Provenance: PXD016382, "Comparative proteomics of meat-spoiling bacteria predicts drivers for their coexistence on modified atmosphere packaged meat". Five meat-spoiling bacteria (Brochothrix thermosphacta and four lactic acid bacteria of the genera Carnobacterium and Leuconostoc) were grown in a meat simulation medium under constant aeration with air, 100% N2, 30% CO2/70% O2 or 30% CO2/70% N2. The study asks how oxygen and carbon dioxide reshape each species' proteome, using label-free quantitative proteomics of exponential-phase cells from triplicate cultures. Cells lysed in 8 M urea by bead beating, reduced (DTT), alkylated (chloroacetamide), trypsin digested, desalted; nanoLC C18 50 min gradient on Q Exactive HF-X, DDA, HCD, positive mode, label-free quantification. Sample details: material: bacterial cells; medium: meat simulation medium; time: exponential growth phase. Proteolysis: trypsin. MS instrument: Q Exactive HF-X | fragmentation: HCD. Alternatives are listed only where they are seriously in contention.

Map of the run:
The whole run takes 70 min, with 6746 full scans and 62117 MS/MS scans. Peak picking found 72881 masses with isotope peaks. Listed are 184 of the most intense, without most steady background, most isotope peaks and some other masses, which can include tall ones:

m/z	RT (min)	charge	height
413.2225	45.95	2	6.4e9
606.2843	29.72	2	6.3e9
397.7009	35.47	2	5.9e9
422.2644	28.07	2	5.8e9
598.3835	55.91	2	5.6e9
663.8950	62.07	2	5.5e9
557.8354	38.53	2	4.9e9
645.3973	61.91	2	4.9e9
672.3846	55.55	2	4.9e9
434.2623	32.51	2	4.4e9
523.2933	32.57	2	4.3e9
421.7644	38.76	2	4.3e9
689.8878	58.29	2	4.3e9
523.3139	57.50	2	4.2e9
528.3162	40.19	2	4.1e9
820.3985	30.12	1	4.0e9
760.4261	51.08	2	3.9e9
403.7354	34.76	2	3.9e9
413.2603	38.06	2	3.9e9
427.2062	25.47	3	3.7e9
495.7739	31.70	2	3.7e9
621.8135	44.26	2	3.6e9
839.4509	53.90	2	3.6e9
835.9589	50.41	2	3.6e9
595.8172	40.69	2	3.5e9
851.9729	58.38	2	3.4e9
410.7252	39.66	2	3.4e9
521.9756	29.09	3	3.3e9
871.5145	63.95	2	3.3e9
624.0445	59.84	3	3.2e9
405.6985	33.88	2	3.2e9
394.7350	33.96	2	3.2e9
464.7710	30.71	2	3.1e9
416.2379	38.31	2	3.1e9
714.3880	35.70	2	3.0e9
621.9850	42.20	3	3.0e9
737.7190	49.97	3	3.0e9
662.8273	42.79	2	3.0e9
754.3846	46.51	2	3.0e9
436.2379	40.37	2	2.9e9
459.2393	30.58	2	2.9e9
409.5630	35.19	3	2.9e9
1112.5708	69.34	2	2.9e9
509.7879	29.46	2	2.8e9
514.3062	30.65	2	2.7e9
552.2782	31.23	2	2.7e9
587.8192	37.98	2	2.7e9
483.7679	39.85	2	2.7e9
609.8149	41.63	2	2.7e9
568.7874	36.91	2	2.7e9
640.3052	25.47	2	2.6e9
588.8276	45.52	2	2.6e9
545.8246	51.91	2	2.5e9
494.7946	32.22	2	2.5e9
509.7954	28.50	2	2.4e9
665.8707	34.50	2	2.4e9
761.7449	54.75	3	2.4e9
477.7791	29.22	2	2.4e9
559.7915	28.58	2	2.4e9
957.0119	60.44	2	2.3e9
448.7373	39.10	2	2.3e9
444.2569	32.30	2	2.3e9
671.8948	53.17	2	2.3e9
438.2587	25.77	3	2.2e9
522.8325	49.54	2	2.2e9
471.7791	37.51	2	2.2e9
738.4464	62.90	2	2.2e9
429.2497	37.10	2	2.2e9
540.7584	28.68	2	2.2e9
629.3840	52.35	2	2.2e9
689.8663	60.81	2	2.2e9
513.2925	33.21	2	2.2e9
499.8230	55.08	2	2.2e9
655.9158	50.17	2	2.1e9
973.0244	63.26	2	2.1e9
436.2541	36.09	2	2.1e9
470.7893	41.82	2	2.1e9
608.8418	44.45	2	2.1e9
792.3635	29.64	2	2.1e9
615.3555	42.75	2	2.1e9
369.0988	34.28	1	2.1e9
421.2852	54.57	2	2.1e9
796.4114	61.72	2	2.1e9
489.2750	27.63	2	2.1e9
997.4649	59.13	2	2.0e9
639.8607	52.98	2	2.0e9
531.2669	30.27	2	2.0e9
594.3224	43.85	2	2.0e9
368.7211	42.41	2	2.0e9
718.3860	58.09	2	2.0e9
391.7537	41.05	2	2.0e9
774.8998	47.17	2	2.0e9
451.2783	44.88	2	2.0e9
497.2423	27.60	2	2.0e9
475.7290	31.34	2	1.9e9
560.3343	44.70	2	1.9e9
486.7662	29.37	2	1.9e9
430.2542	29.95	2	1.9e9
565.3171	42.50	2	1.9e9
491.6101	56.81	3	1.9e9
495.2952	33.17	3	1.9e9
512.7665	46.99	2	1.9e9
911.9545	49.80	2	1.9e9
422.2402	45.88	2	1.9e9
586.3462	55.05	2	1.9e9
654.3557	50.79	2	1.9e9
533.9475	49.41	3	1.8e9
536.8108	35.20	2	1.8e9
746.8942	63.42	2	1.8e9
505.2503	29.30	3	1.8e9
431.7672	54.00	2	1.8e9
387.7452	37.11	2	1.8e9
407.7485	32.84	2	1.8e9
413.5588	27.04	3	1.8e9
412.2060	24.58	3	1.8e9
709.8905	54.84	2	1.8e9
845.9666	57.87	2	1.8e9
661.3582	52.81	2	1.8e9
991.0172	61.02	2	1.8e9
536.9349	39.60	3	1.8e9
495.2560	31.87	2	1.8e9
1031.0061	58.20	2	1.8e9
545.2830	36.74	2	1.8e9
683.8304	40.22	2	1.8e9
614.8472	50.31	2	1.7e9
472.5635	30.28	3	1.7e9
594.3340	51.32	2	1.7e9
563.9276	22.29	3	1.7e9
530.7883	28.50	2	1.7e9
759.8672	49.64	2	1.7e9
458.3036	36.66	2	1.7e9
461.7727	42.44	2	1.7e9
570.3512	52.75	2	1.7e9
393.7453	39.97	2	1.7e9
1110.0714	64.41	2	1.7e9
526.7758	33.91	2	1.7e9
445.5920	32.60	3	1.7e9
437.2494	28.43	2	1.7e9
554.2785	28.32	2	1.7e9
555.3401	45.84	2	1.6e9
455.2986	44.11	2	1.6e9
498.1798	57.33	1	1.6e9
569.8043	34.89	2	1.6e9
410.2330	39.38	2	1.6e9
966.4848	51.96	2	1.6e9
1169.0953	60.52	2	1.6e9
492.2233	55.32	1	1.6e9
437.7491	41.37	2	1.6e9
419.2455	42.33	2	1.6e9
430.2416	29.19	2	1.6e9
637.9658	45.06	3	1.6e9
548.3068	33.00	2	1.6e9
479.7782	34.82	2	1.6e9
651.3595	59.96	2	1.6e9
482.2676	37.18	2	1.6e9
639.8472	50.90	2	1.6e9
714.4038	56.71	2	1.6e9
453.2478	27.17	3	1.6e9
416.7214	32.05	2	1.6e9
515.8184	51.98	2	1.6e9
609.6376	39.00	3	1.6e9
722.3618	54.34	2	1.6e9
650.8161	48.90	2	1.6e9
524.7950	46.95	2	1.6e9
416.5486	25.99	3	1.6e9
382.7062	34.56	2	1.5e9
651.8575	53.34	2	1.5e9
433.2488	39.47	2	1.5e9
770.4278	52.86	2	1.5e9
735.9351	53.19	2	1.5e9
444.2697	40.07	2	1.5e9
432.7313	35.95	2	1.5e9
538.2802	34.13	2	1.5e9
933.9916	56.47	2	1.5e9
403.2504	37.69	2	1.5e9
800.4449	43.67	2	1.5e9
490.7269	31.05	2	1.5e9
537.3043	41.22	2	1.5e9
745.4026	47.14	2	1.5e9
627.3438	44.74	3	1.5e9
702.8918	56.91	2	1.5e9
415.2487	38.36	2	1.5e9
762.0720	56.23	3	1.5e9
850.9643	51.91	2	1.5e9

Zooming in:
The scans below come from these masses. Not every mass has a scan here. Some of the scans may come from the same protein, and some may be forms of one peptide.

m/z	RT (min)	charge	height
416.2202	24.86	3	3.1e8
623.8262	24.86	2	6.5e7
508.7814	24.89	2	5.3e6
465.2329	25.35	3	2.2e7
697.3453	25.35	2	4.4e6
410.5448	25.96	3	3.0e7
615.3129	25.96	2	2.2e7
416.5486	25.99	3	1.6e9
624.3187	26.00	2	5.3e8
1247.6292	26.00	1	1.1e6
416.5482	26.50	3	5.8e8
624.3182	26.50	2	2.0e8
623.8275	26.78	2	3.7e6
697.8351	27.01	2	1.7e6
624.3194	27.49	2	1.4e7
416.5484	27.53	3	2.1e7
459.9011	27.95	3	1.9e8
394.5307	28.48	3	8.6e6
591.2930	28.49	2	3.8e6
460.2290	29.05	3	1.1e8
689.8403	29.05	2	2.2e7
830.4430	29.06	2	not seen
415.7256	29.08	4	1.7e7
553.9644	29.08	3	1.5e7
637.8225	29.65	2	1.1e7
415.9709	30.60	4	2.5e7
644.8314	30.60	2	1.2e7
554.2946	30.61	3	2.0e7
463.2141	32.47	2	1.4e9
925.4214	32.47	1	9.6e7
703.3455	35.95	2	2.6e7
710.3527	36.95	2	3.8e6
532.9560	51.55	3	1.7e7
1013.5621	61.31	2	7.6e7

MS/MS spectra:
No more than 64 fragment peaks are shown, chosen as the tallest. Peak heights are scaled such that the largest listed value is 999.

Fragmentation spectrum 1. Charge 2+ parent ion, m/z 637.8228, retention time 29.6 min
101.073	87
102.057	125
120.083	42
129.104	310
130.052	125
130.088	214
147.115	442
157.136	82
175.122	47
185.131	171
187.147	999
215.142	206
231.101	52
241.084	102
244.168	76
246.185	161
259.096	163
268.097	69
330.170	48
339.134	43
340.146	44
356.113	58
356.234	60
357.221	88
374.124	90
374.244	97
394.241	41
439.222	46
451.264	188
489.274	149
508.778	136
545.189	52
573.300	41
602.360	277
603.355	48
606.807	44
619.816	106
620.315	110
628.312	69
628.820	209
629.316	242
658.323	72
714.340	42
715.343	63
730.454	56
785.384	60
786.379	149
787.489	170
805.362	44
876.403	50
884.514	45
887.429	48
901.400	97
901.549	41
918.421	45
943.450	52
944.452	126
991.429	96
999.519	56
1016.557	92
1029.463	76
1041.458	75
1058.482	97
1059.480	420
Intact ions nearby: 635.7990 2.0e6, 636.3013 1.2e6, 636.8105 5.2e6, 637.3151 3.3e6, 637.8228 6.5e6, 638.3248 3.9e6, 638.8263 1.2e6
Annotation: 101.073 is immonium Q; 102.057 is a1; 129.104 is y1-H2O; 130.052 is b1; 130.088 is y1-NH3; 147.115 is y1; 231.101 is a2; 241.084 is b2-H2O; 246.185 is y2; 259.096 is b2; 356.113 is b3-H2O; 356.234 is y3-H2O; 357.221 is y3-NH3; 374.124 is b3; 374.244 is y3; 394.241 is y7^2; 451.264 is y8^2; 489.274 is y4; 508.778 is y9^2; 545.189 is b5; 573.300 is y10^2; 602.360 is y5; 628.820 is p-H2O^2; 629.316 is p-NH3^2; 730.454 is y6; 786.379 is b7; 901.400 is b8; 999.519 is y9-NH3; 1016.557 is y9; 1029.463 is b9
Peptide matches:
1. (fo)-TEDNGKLDQVK, probability 85%
Source protein: CsbD family protein (CKN69_06385, A0A2R8A3H7)

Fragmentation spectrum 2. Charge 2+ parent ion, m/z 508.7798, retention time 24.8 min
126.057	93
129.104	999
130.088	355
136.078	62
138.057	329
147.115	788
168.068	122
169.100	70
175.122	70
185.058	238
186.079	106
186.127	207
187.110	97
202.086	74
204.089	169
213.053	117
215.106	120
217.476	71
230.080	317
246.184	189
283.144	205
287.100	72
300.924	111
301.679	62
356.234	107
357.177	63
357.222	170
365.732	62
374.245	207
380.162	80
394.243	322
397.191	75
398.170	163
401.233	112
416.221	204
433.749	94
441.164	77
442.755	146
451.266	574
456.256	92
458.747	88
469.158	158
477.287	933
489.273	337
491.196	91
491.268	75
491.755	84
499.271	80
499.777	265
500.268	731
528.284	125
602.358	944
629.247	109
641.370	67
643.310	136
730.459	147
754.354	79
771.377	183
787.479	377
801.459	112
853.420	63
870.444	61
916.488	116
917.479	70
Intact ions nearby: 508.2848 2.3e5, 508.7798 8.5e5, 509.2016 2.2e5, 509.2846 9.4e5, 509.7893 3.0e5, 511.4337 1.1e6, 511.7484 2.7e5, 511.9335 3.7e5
Relative to scan 1, the neutral mass is about 258.09 Da lighter. Recurring here: that scan's y1, y2, y3, y4, y5, y6, y7^2 and y8^2. Moved by the same mass: that scan's b5 to 287.100 (b3 here), b7 to 528.284 (b5 here), b8 to 643.310 (b6 here), b9 to 771.377 (b7 here).
Annotation: 129.104 is y1-H2O; 130.088 is y1-NH3; 147.115 is y1; 186.127 is internal-GK; 202.086 is a2; 213.053 is b2-NH3; 230.080 is b2; 246.184 is y2; 287.100 is b3; 356.234 is y3-H2O; 357.222 is y3-NH3; 365.732 is y6^2; 374.245 is y3; 394.243 is y7^2; 397.191 is b4-H2O; 398.170 is b4-NH3; 442.755 is y8-NH3^2; 451.266 is y8^2; 489.273 is y4; 499.777 is p-H2O^2; 500.268 is p-NH3^2; 528.284 is b5; 602.358 is y5; 643.310 is b6; 730.459 is y6; 754.354 is b7-NH3; 771.377 is b7; 787.479 is y7; 853.420 is b8-NH3; 870.444 is b8
Peptide matches:
1. DNGKLDQVK, probability 99%
Source protein: CsbD family protein (CKN69_06385, A0A2R8A3H7)

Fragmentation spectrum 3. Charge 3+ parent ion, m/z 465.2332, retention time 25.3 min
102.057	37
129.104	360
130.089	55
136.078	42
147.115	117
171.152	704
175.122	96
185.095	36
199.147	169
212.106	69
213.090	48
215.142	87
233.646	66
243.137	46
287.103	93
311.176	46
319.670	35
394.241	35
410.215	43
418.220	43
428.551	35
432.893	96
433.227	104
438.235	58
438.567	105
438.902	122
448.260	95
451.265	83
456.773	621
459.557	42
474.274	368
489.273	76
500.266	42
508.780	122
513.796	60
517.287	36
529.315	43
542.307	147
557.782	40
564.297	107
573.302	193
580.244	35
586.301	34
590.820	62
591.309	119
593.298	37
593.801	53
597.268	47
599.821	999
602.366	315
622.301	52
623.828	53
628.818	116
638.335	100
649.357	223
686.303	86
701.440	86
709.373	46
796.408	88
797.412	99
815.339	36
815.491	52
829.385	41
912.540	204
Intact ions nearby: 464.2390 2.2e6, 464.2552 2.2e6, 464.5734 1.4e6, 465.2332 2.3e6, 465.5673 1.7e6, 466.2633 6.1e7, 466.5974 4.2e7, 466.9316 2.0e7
Against scan 2, the neutral mass is about 377.13 Da heavier. Recurring here: scan 2's y1, y4, y7^2 and y8^2.
Annotation: 102.057 is immonium E; 129.104 is y1-H2O; 130.089 is y1-NH3; 147.115 is y1; 185.095 is b2-CH4SO; 394.241 is y7^2; 451.265 is y8^2; 459.557 is p-NH3^3; 489.273 is y4; 500.266 is y9-NH3^2; 508.780 is y9^2; 564.297 is y10-H2O^2; 573.302 is y10^2; 623.828 is y11^2
Peptide matches:
1. M(ox)TEDNGKLDQVK, probability 90%
Source protein: CsbD family protein (CKN69_06385, A0A2R8A3H7)

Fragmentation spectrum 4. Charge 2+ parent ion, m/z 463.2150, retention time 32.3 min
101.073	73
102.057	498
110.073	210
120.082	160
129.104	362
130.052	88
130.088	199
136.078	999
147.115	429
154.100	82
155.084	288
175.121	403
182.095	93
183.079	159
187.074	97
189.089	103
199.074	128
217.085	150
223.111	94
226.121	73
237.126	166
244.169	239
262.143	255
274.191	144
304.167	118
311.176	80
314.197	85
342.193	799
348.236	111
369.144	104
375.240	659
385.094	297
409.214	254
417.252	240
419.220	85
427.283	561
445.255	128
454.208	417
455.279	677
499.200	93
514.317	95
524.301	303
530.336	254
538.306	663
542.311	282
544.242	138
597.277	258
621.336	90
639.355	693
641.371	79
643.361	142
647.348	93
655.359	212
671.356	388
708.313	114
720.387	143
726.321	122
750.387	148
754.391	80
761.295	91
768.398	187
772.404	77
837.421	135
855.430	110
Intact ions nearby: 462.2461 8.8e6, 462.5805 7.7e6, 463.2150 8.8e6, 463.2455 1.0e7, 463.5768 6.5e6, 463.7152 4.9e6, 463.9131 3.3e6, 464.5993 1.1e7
Annotation: 101.073 is a1; 102.057 is immonium E; 120.082 is immonium F; 129.104 is y1-H2O; 130.088 is y1-NH3; 147.115 is y1; 182.095 is b2-H2O; 183.079 is b2-NH3; 262.143 is y2; 369.144 is b4-NH3; 409.214 is y3; 454.208 is p-H2O^2; 499.200 is b5-H2O; 597.277 is y5; 708.313 is y6-H2O; 726.321 is y6; 761.295 is b7-H2O
Peptide matches:
1. QAEGMFDK, probability 99%
Source protein: CsbD family protein (CKN69_06385, A0A2R8A3H7)

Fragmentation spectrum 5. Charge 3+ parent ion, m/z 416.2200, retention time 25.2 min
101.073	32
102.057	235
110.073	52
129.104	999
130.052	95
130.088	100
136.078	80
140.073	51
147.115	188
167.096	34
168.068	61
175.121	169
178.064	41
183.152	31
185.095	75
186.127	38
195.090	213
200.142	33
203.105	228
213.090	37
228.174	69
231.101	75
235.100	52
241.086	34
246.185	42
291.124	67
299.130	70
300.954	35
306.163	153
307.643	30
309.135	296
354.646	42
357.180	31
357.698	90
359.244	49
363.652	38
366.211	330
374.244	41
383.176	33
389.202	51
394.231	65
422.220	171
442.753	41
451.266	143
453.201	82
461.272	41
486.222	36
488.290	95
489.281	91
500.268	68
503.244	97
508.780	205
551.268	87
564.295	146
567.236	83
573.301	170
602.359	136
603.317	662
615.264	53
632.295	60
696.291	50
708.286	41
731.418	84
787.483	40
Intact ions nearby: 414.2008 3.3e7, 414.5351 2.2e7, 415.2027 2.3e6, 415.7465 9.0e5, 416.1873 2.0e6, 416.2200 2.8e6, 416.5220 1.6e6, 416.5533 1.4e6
Relative to scan 1, the neutral mass is about 27.99 Da lighter. Recurring here: scan 1's y1, y2, y3, y5, y8^2, y9^2 and y10^2. Moved by the same mass: scan 1's b2 to 231.101.
Annotation: 101.073 is immonium Q; 102.057 is immonium E; 129.104 is y1-H2O; 130.088 is y1-NH3; 147.115 is y1; 203.105 is a2; 213.090 is b2-H2O; 228.174 is y2-H2O; 231.101 is b2; 246.185 is y2; 357.180 is internal-LDQ; 374.244 is y3; 442.753 is y8-NH3^2; 451.266 is y8^2; 500.268 is y9-NH3^2; 508.780 is y9^2; 564.295 is y10-H2O^2; 573.301 is y10^2; 602.359 is y5; 787.483 is y7
Peptide matches:
1. TEDNGKLDQVK, probability 99%
Source protein: CsbD family protein (CKN69_06385, A0A2R8A3H7)

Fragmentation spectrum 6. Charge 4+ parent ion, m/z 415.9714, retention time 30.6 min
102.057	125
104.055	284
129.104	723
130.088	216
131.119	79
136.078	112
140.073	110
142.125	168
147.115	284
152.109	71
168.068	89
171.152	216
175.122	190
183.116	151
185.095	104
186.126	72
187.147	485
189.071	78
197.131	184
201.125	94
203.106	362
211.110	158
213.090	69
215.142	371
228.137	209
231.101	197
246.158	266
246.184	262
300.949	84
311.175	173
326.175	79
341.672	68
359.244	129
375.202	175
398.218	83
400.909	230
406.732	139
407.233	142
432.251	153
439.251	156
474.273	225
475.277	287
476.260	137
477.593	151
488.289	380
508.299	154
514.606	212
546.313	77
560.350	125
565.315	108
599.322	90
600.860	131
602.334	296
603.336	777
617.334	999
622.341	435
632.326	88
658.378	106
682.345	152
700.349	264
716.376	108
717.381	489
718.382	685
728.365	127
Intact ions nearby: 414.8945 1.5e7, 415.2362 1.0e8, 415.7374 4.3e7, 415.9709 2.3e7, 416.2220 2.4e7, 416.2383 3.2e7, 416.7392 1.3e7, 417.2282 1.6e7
Relative to scan 5, the neutral mass is about 414.22 Da heavier. The peaks in common include that scan's b2, y1 and y2. Shifted by that mass, divided by the ion's charge: that scan's y8^2 to 658.378 (y12^2 here).
Annotation: 102.057 is immonium E; 129.104 is y1-H2O; 130.088 is y1-NH3; 147.115 is y1; 203.106 is a2; 213.090 is b2-H2O; 231.101 is b2; 246.184 is y2; 400.909 is y11^3; 432.251 is y4; 439.251 is y12^3; 477.593 is y13^3; 508.299 is y9^2; 560.350 is y5; 600.860 is y11^2; 658.378 is y12^2
Peptide matches:
1. TEDN(deam)GKLDQVKGEVK, probability 95%
Source protein: CsbD family protein (CKN69_06385, A0A2R8A3H7)

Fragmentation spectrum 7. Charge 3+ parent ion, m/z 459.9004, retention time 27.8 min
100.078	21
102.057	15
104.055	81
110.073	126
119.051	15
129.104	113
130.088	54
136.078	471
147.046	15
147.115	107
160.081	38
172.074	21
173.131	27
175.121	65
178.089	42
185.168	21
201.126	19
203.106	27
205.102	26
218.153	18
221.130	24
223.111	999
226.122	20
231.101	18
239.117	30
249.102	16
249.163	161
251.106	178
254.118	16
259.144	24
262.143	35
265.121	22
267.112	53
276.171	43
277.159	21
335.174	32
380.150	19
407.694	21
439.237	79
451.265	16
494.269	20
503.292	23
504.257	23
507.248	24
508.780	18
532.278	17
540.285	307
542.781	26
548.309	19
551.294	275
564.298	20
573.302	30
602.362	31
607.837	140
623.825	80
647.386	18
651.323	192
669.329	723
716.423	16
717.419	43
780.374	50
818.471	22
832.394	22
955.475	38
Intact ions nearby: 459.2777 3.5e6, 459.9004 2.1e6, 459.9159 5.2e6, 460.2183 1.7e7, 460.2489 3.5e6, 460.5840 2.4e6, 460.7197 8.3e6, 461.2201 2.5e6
Relative to scan 3, this peptide measures about 16.00 Da lighter. Recurring here: scan 3's y1, y8^2, y9^2, y10^2 and y11^2.
Annotation: 102.057 is immonium E; 104.055 is immonium M; 129.104 is y1-H2O; 130.088 is y1-NH3; 147.115 is y1; 205.102 is a2; 451.265 is y8^2; 508.780 is y9^2; 564.298 is y10-H2O^2; 573.302 is y10^2; 602.362 is y5; 623.825 is y11^2
Peptide matches:
1. MTEDNGKLDQVK, probability 90%
Source protein: CsbD family protein (CKN69_06385, A0A2R8A3H7)

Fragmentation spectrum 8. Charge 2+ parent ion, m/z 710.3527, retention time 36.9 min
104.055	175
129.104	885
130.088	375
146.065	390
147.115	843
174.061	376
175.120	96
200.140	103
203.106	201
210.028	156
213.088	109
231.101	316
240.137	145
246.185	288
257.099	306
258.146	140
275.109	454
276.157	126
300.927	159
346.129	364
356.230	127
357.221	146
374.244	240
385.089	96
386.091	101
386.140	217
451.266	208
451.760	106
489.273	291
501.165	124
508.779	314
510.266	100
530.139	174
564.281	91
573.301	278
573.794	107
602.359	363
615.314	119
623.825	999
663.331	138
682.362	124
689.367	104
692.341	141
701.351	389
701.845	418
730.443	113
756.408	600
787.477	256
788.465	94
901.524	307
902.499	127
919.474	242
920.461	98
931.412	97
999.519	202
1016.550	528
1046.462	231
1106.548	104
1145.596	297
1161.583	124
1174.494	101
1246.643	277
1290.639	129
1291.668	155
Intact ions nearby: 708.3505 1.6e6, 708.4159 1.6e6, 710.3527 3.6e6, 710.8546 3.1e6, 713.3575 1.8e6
Relative to scan 7, the neutral mass is about 42.01 Da heavier. The peaks in common include scan 7's y1, y5, y8^2, y9^2, y10^2 and y11^2.
Annotation: 104.055 is immonium M; 129.104 is y1-H2O; 130.088 is y1-NH3; 146.065 is a1; 147.115 is y1; 174.061 is b1; 203.106 is internal-TE-CO; 213.088 is internal-TE-H2O; 231.101 is internal-TE; 246.185 is y2; 257.099 is b2-H2O; 275.109 is b2; 346.129 is internal-TED; 357.221 is y3-NH3; 374.244 is y3; 386.140 is b3-H2O; 451.266 is y8^2; 489.273 is y4; 508.779 is y9^2; 573.301 is y10^2; 602.359 is y5; 615.314 is y11-NH3^2; 623.825 is y11^2; 701.351 is p-H2O^2; 701.845 is p-NH3^2; 787.477 is y7; 901.524 is y8; 999.519 is y9-NH3; 1016.550 is y9; 1046.462 is b9; 1145.596 is y10; 1246.643 is y11
Peptide matches:
1. (ac)-MTEDNGKLDQVK, probability 99%
Source protein: CsbD family protein (CKN69_06385, A0A2R8A3H7)

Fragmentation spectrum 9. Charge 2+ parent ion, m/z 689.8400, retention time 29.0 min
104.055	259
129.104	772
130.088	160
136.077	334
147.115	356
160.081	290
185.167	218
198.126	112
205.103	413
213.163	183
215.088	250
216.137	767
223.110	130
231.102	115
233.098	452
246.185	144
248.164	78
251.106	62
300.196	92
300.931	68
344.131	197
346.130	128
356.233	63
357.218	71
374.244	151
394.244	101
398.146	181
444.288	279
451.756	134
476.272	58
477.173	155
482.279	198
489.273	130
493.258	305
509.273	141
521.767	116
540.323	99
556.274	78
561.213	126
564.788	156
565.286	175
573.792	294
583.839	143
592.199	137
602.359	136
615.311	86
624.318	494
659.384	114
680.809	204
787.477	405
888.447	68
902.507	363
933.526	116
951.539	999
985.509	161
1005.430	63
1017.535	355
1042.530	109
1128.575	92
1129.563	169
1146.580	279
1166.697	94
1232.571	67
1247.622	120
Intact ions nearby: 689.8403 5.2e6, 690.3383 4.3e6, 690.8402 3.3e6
Against scan 7, the neutral mass is about 0.99 Da heavier. Recurring here: scan 7's y1 and y5. Shifted by that mass, divided by the ion's charge: scan 7's y8^2 to 451.756, y9^2 to 509.273, y10^2 to 573.792, y11^2 to 624.318.
Annotation: 104.055 is immonium M; 129.104 is y1-H2O; 130.088 is y1-NH3; 147.115 is y1; 205.103 is a2; 215.088 is b2-H2O; 231.102 is internal-TE; 233.098 is b2; 246.185 is y2; 344.131 is b3-H2O; 346.130 is internal-TED; 356.233 is y3-H2O; 357.218 is y3-NH3; 374.244 is y3; 394.244 is y7^2; 451.756 is y8^2; 477.173 is b4; 489.273 is y4; 509.273 is y9^2; 564.788 is y10-H2O^2; 565.286 is y10-NH3^2; 573.792 is y10^2; 592.199 is b5; 602.359 is y5; 615.311 is y11-H2O^2; 624.318 is y11^2; 787.477 is y7; 902.507 is y8; 1005.430 is b9; 1017.535 is y9; 1128.575 is y10-H2O; 1129.563 is y10-NH3; 1146.580 is y10; 1232.571 is b11; 1247.622 is y11
Peptide matches:
1. MTEDN(deam)GKLDQVK, probability 99%
Source protein: CsbD family protein (CKN69_06385, A0A2R8A3H7)

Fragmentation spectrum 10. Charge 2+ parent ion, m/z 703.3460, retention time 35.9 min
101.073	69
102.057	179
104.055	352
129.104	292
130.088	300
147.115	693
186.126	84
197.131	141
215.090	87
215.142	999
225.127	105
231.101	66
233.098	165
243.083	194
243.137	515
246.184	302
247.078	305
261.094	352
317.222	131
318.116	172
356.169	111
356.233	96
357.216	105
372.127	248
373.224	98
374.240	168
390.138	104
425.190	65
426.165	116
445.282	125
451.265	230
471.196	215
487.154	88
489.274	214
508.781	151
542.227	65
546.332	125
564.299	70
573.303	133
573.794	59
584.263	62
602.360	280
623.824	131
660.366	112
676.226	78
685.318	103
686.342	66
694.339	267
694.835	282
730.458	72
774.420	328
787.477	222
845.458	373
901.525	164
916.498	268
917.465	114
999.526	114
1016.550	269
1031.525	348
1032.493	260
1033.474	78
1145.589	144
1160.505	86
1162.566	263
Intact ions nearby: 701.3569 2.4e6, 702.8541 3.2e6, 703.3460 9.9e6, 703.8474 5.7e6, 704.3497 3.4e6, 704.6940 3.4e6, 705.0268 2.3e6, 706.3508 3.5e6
Relative to scan 7, this peptide measures about 28.00 Da heavier. Recurring here: that scan's y1, y5, y8^2, y9^2, y10^2 and y11^2.
Annotation: 101.073 is immonium Q; 102.057 is immonium E; 104.055 is immonium M; 129.104 is y1-H2O; 130.088 is y1-NH3; 147.115 is y1; 186.126 is internal-GK; 231.101 is internal-TE; 233.098 is a2; 243.083 is b2-H2O; 246.184 is y2; 261.094 is b2; 356.233 is y3-H2O; 357.216 is y3-NH3; 372.127 is b3-H2O; 374.240 is y3; 390.138 is b3; 451.265 is y8^2; 487.154 is b4-H2O; 489.274 is y4; 508.781 is y9^2; 564.299 is y10-H2O^2; 573.303 is y10^2; 602.360 is y5; 623.824 is y11^2; 676.226 is b6; 694.339 is p-H2O^2; 694.835 is p-NH3^2; 730.458 is y6; 787.477 is y7; 901.525 is y8; 999.526 is y9-NH3; 1016.550 is y9; 1145.589 is y10; 1160.505 is b10
Peptide matches:
1. (fo)-MTEDNGKLDQVK, probability 85%
Source protein: CsbD family protein (CKN69_06385, A0A2R8A3H7)

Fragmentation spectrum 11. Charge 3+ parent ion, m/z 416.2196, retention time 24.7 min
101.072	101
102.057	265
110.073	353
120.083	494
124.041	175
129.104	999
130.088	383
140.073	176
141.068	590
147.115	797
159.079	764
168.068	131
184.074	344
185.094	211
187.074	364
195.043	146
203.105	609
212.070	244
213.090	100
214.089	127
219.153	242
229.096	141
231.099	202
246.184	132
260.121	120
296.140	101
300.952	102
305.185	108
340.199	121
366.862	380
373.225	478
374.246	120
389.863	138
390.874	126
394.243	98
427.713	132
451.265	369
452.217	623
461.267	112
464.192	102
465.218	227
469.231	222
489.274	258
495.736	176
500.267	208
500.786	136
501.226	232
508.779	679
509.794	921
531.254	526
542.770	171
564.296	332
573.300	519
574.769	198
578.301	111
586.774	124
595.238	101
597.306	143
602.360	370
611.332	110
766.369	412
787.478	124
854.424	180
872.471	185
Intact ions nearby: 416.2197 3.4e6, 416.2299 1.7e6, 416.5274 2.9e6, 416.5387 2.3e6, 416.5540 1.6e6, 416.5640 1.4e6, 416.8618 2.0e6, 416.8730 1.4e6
The same precursor as scan 5 and at about the same time. Shared peaks include scan 5's y1, y2, y3, y5, y7, y8^2, y9^2 and y10^2.
Annotation: 101.072 is immonium Q; 102.057 is immonium E; 129.104 is y1-H2O; 130.088 is y1-NH3; 147.115 is y1; 203.105 is a2; 213.090 is b2-H2O; 231.099 is b2; 246.184 is y2; 374.246 is y3; 394.243 is y7^2; 451.265 is y8^2; 489.274 is y4; 500.267 is y9-NH3^2; 508.779 is y9^2; 564.296 is y10-H2O^2; 573.300 is y10^2; 602.360 is y5; 787.478 is y7
Peptide matches:
1. TEDNGKLDQVK, probability 99%
Source protein: CsbD family protein (CKN69_06385, A0A2R8A3H7)
Apparently also in the isolation window: GEASHGMIC(cam)SAK (3+, m/z 416.53): 187.074 is b2; 305.185 is y3; 465.218 is y4; 578.301 is y5; 766.369 is y7

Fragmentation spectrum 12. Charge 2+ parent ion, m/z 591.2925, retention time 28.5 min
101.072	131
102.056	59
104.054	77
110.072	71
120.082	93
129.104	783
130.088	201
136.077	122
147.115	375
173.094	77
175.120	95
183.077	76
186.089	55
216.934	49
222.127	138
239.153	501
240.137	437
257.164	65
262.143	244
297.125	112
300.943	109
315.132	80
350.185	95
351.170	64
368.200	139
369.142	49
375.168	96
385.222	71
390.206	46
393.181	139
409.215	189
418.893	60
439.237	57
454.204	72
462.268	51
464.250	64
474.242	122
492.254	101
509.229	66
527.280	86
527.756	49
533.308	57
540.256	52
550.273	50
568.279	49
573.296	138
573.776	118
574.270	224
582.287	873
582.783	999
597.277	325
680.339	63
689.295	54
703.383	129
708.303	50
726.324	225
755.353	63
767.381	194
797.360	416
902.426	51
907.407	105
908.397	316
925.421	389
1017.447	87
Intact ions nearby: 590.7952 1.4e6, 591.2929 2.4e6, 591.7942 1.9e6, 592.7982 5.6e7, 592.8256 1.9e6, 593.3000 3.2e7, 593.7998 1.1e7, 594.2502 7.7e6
Compared with scan 4, the neutral mass is about 256.16 Da heavier. The peaks in common include scan 4's y1, y2, y3, y5 and y6.
Annotation: 101.072 is a1; 102.056 is immonium E; 104.054 is immonium M; 120.082 is immonium F; 129.104 is y1-H2O; 130.088 is y1-NH3; 147.115 is y1; 239.153 is b2-H2O; 240.137 is b2-NH3; 257.164 is b2; 262.143 is y2; 368.200 is b3-NH3; 385.222 is b3; 409.215 is y3; 439.237 is b4-NH3; 454.204 is y8-H2O^2; 509.229 is b9-H2O^2; 540.256 is y4; 568.279 is b5-NH3; 582.287 is p-H2O^2; 582.783 is p-NH3^2; 597.277 is y5; 726.324 is y6; 755.353 is b7-H2O; 797.360 is y7; 902.426 is b8-H2O; 907.407 is y8-H2O; 908.397 is y8-NH3; 925.421 is y8
Peptide matches:
1. QKQAEGMFDK, probability 99%
Source protein: CsbD family protein (CKN69_06385, A0A2R8A3H7)

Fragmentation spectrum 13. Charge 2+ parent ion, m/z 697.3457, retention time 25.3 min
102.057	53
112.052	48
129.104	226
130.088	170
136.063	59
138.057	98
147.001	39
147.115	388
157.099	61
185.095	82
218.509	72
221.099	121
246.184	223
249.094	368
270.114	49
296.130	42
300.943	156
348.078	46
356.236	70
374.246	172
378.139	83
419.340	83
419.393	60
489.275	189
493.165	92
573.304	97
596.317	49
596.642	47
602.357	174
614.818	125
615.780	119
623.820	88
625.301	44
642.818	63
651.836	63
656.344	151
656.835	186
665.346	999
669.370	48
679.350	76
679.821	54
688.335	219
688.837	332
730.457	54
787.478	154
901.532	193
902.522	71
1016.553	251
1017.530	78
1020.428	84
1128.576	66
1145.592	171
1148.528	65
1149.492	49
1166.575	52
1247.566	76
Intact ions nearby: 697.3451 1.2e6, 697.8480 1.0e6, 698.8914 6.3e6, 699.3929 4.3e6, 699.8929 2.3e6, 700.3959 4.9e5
The same neutral mass as scan 3, at another charge and at about the same time. The peaks in common include scan 3's y1, y4, y10^2 and y11^2.
Annotation: 102.057 is immonium E; 129.104 is y1-H2O; 130.088 is y1-NH3; 147.115 is y1; 185.095 is b2-CH4SO; 221.099 is a2; 246.184 is y2; 249.094 is b2; 356.236 is y3-H2O; 374.246 is y3; 378.139 is b3; 489.275 is y4; 493.165 is b4; 573.304 is y10^2; 602.357 is y5; 614.818 is y11-H2O^2; 615.780 is b11-NH3^2; 623.820 is y11^2; 665.346 is p-CH4SO^2; 688.335 is p-H2O^2; 688.837 is p-NH3^2; 730.457 is y6; 787.478 is y7; 901.532 is y8; 1016.553 is y9; 1020.428 is b9; 1128.576 is y10-NH3; 1145.592 is y10; 1247.566 is b11
Peptide matches:
1. M(ox)TEDNGKLDQVK, probability 99%
Source protein: CsbD family protein (CKN69_06385, A0A2R8A3H7)

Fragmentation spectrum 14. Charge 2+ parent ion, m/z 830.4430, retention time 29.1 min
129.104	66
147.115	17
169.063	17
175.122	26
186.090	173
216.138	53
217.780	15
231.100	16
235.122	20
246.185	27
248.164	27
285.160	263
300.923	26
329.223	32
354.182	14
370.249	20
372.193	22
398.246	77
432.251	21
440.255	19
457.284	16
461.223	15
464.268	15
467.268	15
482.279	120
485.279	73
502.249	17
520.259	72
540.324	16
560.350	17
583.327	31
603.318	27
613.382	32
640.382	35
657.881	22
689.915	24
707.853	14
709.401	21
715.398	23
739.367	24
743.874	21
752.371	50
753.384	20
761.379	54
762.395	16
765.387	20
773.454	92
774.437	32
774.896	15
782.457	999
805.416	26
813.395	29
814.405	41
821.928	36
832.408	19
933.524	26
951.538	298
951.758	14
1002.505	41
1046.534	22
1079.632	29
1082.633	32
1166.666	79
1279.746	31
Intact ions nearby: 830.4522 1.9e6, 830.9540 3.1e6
Compared with scan 6, this peptide measures about 0.99 Da lighter. Shared peaks include scan 6's b2, y1, y2, y4 and y5. Moved by the same mass, divided by the ion's charge: scan 6's y12^2 to 657.881.
Annotation: 129.104 is y1-H2O; 147.115 is y1; 231.100 is b2; 246.185 is y2; 432.251 is y4; 560.350 is y5; 657.881 is y12^2; 707.853 is b13^2; 715.398 is y13^2; 821.928 is p-NH3^2
Peptide matches:
1. TEDNGKLDQVKGEVK, probability 90%
Source protein: CsbD family protein (CKN69_06385, A0A2R8A3H7)

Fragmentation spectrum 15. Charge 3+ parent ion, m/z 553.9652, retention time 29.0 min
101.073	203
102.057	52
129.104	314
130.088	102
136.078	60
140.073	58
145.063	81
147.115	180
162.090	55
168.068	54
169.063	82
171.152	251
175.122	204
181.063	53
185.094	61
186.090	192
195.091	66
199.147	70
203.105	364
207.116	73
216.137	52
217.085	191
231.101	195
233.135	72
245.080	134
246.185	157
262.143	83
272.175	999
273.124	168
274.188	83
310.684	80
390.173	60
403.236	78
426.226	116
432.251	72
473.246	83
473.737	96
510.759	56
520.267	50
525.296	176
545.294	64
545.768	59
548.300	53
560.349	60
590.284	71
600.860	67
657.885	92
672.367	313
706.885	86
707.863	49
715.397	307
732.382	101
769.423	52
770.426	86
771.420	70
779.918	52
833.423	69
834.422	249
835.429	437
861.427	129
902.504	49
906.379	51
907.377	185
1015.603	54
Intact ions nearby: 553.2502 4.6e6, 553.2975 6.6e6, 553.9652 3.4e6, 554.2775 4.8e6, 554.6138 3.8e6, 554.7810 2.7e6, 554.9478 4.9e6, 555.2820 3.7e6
Same neutral mass as scan 14, at another charge and at about the same time. Shared peaks include scan 14's b2, y1, y2, y4, y5, y12^2 and y13^2.
Annotation: 101.073 is immonium Q; 102.057 is immonium E; 129.104 is y1-H2O; 130.088 is y1-NH3; 147.115 is y1; 203.105 is a2; 231.101 is b2; 246.185 is y2; 432.251 is y4; 560.349 is y5; 600.860 is y11^2; 657.885 is y12^2; 706.885 is y13-NH3^2; 715.397 is y13^2; 779.918 is y14^2; 902.504 is y8; 1015.603 is y9
Peptide matches:
1. TEDNGKLDQVKGEVK, probability 99%
Source protein: CsbD family protein (CKN69_06385, A0A2R8A3H7)
Apparently also in the isolation window: SGQYFVNHR (2+, m/z 554.28): 145.063 is b2; 175.122 is y1; 273.124 is b3; 426.226 is y3; 525.296 is y4; 672.367 is y5; 835.429 is y6

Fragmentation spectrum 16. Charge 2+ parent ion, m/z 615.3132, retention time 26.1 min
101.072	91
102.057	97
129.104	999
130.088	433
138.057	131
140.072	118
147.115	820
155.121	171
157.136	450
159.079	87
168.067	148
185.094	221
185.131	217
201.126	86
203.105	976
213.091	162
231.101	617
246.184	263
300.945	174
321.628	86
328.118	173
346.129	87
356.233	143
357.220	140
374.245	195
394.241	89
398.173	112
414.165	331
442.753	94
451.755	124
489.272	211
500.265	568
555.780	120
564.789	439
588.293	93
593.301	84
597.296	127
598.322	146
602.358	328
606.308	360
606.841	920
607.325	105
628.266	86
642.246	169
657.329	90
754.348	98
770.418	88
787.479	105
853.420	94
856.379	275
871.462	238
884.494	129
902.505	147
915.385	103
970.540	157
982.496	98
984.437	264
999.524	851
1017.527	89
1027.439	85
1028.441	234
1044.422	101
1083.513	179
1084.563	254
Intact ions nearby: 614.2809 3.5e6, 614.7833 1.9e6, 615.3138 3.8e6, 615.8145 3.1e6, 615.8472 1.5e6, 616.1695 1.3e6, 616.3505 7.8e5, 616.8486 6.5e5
Relative to scan 11, this peptide measures about 17.03 Da lighter. Shared peaks include scan 11's b2, y1, y2, y3, y4, y5, y7 and y7^2. Moved by the same mass, divided by the ion's charge: that scan's y8^2 to 442.753, y9^2 to 500.265, y10^2 to 564.789.
Annotation: 101.072 is immonium Q; 102.057 is immonium E; 129.104 is y1-H2O; 130.088 is y1-NH3; 147.115 is y1; 203.105 is a2; 213.091 is b2-H2O; 231.101 is b2; 246.184 is y2; 328.118 is b3-H2O; 346.129 is b3; 356.233 is y3-H2O; 357.220 is y3-NH3; 374.245 is y3; 394.241 is y7^2; 398.173 is internal-DN(-nh3)GK; 442.753 is y8^2; 489.272 is y4; 500.265 is y9^2; 555.780 is y10-H2O^2; 564.789 is y10^2; 602.358 is y5; 606.308 is p-H2O^2; 628.266 is b6; 787.479 is y7; 856.379 is b8; 884.494 is y8; 982.496 is y9-NH3; 984.437 is b9; 999.524 is y9; 1083.513 is b10
Peptide matches:
1. TEDN(-nh3)GKLDQVK, probability 90%
Source protein: CsbD family protein (CKN69_06385, A0A2R8A3H7)

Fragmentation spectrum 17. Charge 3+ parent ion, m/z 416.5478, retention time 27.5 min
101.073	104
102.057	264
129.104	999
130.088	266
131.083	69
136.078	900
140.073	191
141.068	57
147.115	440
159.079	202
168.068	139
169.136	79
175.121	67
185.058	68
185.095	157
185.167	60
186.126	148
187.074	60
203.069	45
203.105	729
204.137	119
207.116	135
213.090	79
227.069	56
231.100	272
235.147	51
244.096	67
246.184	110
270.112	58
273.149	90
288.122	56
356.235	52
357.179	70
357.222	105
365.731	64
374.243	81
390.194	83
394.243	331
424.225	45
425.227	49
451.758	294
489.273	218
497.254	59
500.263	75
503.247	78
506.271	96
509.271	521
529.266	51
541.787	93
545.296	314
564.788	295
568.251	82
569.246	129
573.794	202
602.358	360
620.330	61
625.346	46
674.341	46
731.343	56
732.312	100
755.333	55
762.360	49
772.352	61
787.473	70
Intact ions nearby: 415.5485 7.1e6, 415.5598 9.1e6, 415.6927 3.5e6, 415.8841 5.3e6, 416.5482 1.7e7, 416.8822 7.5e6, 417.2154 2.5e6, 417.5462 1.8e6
Compared with scan 5, this peptide measures about 0.98 Da heavier. Recurring here: scan 5's b2, y1, y2, y3, y5 and y7. Shifted by that mass, divided by the ion's charge: scan 5's y8^2 to 451.758, y9^2 to 509.271, y10^2 to 573.794.
Annotation: 101.073 is immonium Q; 102.057 is immonium E; 129.104 is y1-H2O; 130.088 is y1-NH3; 147.115 is y1; 186.126 is internal-GK; 203.105 is a2; 213.090 is b2-H2O; 231.100 is b2; 244.096 is internal-DQ; 246.184 is y2; 356.235 is y3-H2O; 357.179 is internal-LDQ; 357.222 is y3-NH3; 365.731 is y6^2; 374.243 is y3; 394.243 is y7^2; 451.758 is y8^2; 489.273 is y4; 500.263 is y9-H2O^2; 509.271 is y9^2; 564.788 is y10-H2O^2; 573.794 is y10^2; 602.358 is y5; 787.473 is y7
Peptide matches:
1. TEDN(deam)GKLDQVK, probability 99%
Source protein: CsbD family protein (CKN69_06385, A0A2R8A3H7)

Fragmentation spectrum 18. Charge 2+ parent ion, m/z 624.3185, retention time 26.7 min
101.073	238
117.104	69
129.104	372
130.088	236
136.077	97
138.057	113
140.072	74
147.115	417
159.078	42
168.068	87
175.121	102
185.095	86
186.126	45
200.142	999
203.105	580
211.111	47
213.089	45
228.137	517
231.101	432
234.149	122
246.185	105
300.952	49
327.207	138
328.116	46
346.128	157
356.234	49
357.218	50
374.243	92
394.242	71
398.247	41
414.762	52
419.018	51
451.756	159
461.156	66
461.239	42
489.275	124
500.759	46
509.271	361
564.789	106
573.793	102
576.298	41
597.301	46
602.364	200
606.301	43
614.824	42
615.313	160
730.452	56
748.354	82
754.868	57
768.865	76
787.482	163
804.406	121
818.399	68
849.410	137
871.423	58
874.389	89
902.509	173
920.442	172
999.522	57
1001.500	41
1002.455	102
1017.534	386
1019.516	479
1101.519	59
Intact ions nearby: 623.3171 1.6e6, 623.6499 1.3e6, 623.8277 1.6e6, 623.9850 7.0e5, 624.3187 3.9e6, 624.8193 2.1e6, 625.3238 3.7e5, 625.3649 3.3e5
Same neutral mass as scan 17, in a different charge state. Recurring here: that scan's y3, y4, y5, y7, y7^2, y8^2, y9^2 and y10^2.
Annotation: 101.073 is immonium Q; 129.104 is y1-H2O; 130.088 is y1-NH3; 147.115 is y1; 186.126 is internal-GK; 200.142 is internal-QV-CO; 203.105 is a2; 213.089 is b2-H2O; 228.137 is internal-QV; 231.101 is b2; 246.185 is y2; 328.116 is b3-H2O; 346.128 is b3; 356.234 is y3-H2O; 357.218 is y3-NH3; 374.243 is y3; 394.242 is y7^2; 451.756 is y8^2; 461.156 is b4; 489.275 is y4; 500.759 is y9-NH3^2; 509.271 is y9^2; 564.789 is y10-H2O^2; 573.793 is y10^2; 602.364 is y5; 615.313 is p-H2O^2; 730.452 is y6; 787.482 is y7; 874.389 is b8; 902.509 is y8; 999.522 is y9-H2O; 1002.455 is b9; 1017.534 is y9; 1101.519 is b10
Peptide matches:
1. TEDN(deam)GKLDQVK, probability 99%
Source protein: CsbD family protein (CKN69_06385, A0A2R8A3H7)

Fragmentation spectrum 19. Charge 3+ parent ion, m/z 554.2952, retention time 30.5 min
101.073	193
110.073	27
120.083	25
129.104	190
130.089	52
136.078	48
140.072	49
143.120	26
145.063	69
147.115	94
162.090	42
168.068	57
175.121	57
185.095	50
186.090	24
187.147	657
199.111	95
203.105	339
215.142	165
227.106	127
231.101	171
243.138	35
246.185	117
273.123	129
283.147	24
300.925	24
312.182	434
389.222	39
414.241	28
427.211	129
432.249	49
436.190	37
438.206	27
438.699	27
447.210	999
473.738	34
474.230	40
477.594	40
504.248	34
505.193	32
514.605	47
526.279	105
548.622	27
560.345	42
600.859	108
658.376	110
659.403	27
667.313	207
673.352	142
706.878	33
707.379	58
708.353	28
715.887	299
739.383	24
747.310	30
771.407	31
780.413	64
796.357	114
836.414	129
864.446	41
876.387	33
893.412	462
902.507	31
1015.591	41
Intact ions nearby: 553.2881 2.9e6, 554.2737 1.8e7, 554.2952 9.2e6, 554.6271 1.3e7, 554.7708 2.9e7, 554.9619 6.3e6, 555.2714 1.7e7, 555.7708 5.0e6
The same neutral mass as scan 6, at another charge and at about the same time. Recurring here: that scan's b2, y1, y2, y4, y5, y11^2, y12^2 and y13^3.
Annotation: 101.073 is immonium Q; 129.104 is y1-H2O; 130.089 is y1-NH3; 147.115 is y1; 203.105 is a2; 231.101 is b2; 246.185 is y2; 414.241 is y4-H2O; 432.249 is y4; 477.594 is y13^3; 548.622 is p-NH3^3; 560.345 is y5; 600.859 is y11^2; 658.376 is y12^2; 706.878 is y13-H2O^2; 707.379 is y13-NH3^2; 715.887 is y13^2; 771.407 is y14-H2O^2; 780.413 is y14^2; 902.507 is y8; 1015.591 is y9
Peptide matches:
1. TEDN(deam)GKLDQVKGEVK, probability 99%
Source protein: CsbD family protein (CKN69_06385, A0A2R8A3H7)

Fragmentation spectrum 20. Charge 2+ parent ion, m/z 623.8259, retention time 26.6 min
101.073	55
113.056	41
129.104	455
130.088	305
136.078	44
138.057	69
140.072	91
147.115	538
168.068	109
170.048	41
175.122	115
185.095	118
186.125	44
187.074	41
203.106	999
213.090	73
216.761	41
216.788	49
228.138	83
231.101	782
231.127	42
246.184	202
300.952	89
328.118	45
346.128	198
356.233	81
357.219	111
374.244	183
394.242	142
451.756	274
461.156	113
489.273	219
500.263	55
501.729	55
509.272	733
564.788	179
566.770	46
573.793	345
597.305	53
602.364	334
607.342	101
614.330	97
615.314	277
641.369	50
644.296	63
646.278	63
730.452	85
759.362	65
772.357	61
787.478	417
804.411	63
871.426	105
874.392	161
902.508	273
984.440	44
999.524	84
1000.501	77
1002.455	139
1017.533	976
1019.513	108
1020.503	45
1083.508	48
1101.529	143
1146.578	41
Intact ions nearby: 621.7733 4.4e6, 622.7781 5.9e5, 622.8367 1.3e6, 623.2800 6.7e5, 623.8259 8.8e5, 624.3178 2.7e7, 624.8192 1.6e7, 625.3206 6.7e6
The same neutral mass as scan 11, at another charge, but 2 min later. Shared peaks include that scan's b2, y1, y2, y3, y4, y5, y7 and y7^2.
Annotation: 101.073 is immonium Q; 129.104 is y1-H2O; 130.088 is y1-NH3; 147.115 is y1; 186.125 is internal-GK; 203.106 is a2; 213.090 is b2-H2O; 228.138 is internal-QV; 231.101 is b2; 246.184 is y2; 328.118 is b3-H2O; 346.128 is b3; 356.233 is y3-H2O; 357.219 is y3-NH3; 374.244 is y3; 394.242 is y7^2; 489.273 is y4; 500.263 is y9-NH3^2; 564.788 is y10-NH3^2; 602.364 is y5; 615.314 is p-NH3^2; 730.452 is y6; 787.478 is y7; 984.440 is b9-NH3; 999.524 is y9-NH3; 1083.508 is b10-NH3
Peptide matches:
1. TEDNGKLDQVK, probability 99%
Source protein: CsbD family protein (CKN69_06385, A0A2R8A3H7)

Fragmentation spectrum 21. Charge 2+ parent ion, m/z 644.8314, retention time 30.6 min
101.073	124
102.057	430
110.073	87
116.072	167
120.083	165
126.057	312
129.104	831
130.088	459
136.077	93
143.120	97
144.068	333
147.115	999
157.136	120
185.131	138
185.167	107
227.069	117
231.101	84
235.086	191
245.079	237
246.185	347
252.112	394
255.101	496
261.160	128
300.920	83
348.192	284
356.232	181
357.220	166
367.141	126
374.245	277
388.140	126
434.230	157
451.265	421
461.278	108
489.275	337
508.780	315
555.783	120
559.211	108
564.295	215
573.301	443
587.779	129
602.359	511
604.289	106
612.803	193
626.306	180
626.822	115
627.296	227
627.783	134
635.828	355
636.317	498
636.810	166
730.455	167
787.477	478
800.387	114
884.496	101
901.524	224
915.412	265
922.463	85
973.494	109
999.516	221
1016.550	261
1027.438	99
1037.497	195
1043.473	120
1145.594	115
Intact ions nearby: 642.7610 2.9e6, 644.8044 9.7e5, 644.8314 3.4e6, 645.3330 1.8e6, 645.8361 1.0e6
Against scan 5, the neutral mass is about 42.01 Da heavier. The peaks in common include scan 5's y1, y2, y3, y5, y7, y8^2, y9^2 and y10^2.
Annotation: 101.073 is immonium Q; 102.057 is immonium E; 116.072 is a1; 129.104 is y1-H2O; 130.088 is y1-NH3; 144.068 is b1; 147.115 is y1; 227.069 is internal-ED-H2O; 245.079 is internal-ED; 246.185 is y2; 255.101 is b2-H2O; 356.232 is y3-H2O; 357.220 is y3-NH3; 374.245 is y3; 388.140 is b3; 451.265 is y8^2; 489.275 is y4; 508.780 is y9^2; 559.211 is b5; 564.295 is y10-H2O^2; 573.301 is y10^2; 602.359 is y5; 635.828 is p-H2O^2; 636.317 is p-NH3^2; 730.455 is y6; 787.477 is y7; 800.387 is b7; 884.496 is y8-NH3; 901.524 is y8; 915.412 is b8; 999.516 is y9-NH3; 1016.550 is y9; 1043.473 is b9; 1145.594 is y10
Peptide matches:
1. (ac)-TEDNGKLDQVK, probability 99%
Source protein: CsbD family protein (CKN69_06385, A0A2R8A3H7)

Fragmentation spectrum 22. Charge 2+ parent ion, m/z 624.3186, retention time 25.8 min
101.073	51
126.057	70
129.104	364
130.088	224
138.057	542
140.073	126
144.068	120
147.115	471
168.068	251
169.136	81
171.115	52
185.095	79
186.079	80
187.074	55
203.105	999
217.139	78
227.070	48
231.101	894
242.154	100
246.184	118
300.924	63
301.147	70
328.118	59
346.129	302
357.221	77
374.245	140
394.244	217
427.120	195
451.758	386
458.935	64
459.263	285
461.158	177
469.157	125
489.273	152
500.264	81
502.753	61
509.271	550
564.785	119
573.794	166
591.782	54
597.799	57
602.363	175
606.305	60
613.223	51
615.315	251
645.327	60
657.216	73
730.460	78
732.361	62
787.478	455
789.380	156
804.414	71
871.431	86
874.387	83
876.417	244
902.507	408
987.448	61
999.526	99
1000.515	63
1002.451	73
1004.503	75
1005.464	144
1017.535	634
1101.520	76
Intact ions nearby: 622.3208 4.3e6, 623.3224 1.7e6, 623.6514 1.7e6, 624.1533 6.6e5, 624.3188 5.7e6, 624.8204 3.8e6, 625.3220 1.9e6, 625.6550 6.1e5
Same precursor as scan 18. Shared peaks include scan 18's y6, y7, y7^2, y8, y8^2, y9, y9^2 and y10^2.
Annotation: 101.073 is immonium Q; 129.104 is y1-H2O; 130.088 is y1-NH3; 147.115 is y1; 203.105 is a2; 231.101 is b2; 246.184 is y2; 328.118 is b3-H2O; 346.129 is b3; 357.221 is y3-NH3; 374.245 is y3; 394.244 is y7^2; 451.758 is y8^2; 461.158 is b4; 489.273 is y4; 500.264 is y9-H2O^2; 509.271 is y9^2; 564.785 is y10-H2O^2; 573.794 is y10^2; 602.363 is y5; 615.315 is p-H2O^2; 730.460 is y6; 787.478 is y7; 874.387 is b8; 902.507 is y8; 999.526 is y9-H2O; 1000.515 is y9-NH3; 1002.451 is b9; 1017.535 is y9; 1101.520 is b10
Peptide matches:
1. TEDN(deam)GKLDQVK, probability 99%
Source protein: CsbD family protein (CKN69_06385, A0A2R8A3H7)

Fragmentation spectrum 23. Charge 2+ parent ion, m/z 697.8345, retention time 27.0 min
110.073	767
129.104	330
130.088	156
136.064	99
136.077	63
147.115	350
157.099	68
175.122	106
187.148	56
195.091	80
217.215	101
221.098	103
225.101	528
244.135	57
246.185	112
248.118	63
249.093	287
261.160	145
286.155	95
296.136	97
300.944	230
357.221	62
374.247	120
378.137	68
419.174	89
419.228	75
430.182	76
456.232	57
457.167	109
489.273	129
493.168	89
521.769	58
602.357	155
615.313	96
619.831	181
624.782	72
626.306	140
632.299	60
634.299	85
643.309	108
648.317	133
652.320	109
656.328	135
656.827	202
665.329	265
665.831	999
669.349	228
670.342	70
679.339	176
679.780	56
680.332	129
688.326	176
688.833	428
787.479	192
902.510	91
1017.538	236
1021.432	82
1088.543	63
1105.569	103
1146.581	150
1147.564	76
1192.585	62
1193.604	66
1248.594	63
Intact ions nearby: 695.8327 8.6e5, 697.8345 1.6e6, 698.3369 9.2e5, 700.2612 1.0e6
Relative to scan 13, the neutral mass is about 0.98 Da heavier. The peaks in common include that scan's b3, b4, y1, y2, y3, y4, y5 and y7. Shifted by that mass: that scan's y8 to 902.510, y9 to 1017.538, y10 to 1146.581.
Annotation: 129.104 is y1-H2O; 130.088 is y1-NH3; 147.115 is y1; 221.098 is a2; 246.185 is y2; 249.093 is b2; 357.221 is y3-NH3; 374.247 is y3; 378.137 is b3; 489.273 is y4; 493.168 is b4; 602.357 is y5; 615.313 is y11-H2O^2; 624.782 is b11^2; 688.833 is p-H2O^2; 787.479 is y7; 902.510 is y8; 1017.538 is y9; 1021.432 is b9; 1146.581 is y10
Peptide matches:
1. M(ox)TEDN(deam)GKLDQVK, probability 99%
Source protein: CsbD family protein (CKN69_06385, A0A2R8A3H7)

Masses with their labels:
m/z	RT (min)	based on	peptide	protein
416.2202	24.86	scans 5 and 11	TEDNGKLDQVK	CsbD family protein (A0A2R8A3H7)
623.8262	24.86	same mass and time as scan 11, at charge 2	TEDNGKLDQVK	CsbD family protein (A0A2R8A3H7)
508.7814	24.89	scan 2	DNGKLDQVK	CsbD family protein (A0A2R8A3H7)
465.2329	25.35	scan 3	M(ox)TEDNGKLDQVK	CsbD family protein (A0A2R8A3H7)
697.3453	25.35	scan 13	M(ox)TEDNGKLDQVK	CsbD family protein (A0A2R8A3H7)
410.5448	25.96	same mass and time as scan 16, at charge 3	TEDN(-nh3)GKLDQVK	CsbD family protein (A0A2R8A3H7)
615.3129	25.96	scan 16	TEDN(-nh3)GKLDQVK	CsbD family protein (A0A2R8A3H7)
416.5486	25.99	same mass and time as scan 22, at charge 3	TEDN(deam)GKLDQVK	CsbD family protein (A0A2R8A3H7)
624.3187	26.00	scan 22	TEDN(deam)GKLDQVK	CsbD family protein (A0A2R8A3H7)
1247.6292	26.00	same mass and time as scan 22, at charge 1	TEDN(deam)GKLDQVK	CsbD family protein (A0A2R8A3H7)
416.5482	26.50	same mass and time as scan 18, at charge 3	TEDN(deam)GKLDQVK	CsbD family protein (A0A2R8A3H7)
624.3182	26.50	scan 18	TEDN(deam)GKLDQVK	CsbD family protein (A0A2R8A3H7)
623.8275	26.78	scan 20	TEDNGKLDQVK	CsbD family protein (A0A2R8A3H7)
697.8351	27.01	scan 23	M(ox)TEDN(deam)GKLDQVK	CsbD family protein (A0A2R8A3H7)
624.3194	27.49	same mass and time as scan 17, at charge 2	TEDN(deam)GKLDQVK	CsbD family protein (A0A2R8A3H7)
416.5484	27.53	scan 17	TEDN(deam)GKLDQVK	CsbD family protein (A0A2R8A3H7)
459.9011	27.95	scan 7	MTEDNGKLDQVK	CsbD family protein (A0A2R8A3H7)
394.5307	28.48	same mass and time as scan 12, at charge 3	QKQAEGMFDK	CsbD family protein (A0A2R8A3H7)
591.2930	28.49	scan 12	QKQAEGMFDK	CsbD family protein (A0A2R8A3H7)
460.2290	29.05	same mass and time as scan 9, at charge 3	MTEDN(deam)GKLDQVK	CsbD family protein (A0A2R8A3H7)
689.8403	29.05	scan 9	MTEDN(deam)GKLDQVK	CsbD family protein (A0A2R8A3H7)
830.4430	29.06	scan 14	TEDNGKLDQVKGEVK	CsbD family protein (A0A2R8A3H7)
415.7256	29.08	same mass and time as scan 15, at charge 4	TEDNGKLDQVKGEVK	CsbD family protein (A0A2R8A3H7)
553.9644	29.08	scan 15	TEDNGKLDQVKGEVK	CsbD family protein (A0A2R8A3H7)
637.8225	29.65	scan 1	(fo)-TEDNGKLDQVK	CsbD family protein (A0A2R8A3H7)
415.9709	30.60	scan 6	TEDN(deam)GKLDQVKGEVK	CsbD family protein (A0A2R8A3H7)
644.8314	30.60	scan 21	(ac)-TEDNGKLDQVK	CsbD family protein (A0A2R8A3H7)
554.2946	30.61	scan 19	TEDN(deam)GKLDQVKGEVK	CsbD family protein (A0A2R8A3H7)
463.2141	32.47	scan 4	QAEGMFDK	CsbD family protein (A0A2R8A3H7)
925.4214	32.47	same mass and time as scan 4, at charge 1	QAEGMFDK	CsbD family protein (A0A2R8A3H7)
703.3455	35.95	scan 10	(fo)-MTEDNGKLDQVK	CsbD family protein (A0A2R8A3H7)
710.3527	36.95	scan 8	(ac)-MTEDNGKLDQVK	CsbD family protein (A0A2R8A3H7)
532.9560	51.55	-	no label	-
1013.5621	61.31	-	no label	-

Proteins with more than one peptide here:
- Scans 1, 2, 3, 4, 5, 6, 7, 8, 9, 10, 11, 12, 13, 14, 15, 16, 17, 18, 19, 20, 21, 22 and 23: 6 peptides of CsbD family protein (CKN69_06385, A0A2R8A3H7). These scans cover residues 1-16 and 27-36 of its 63 residues.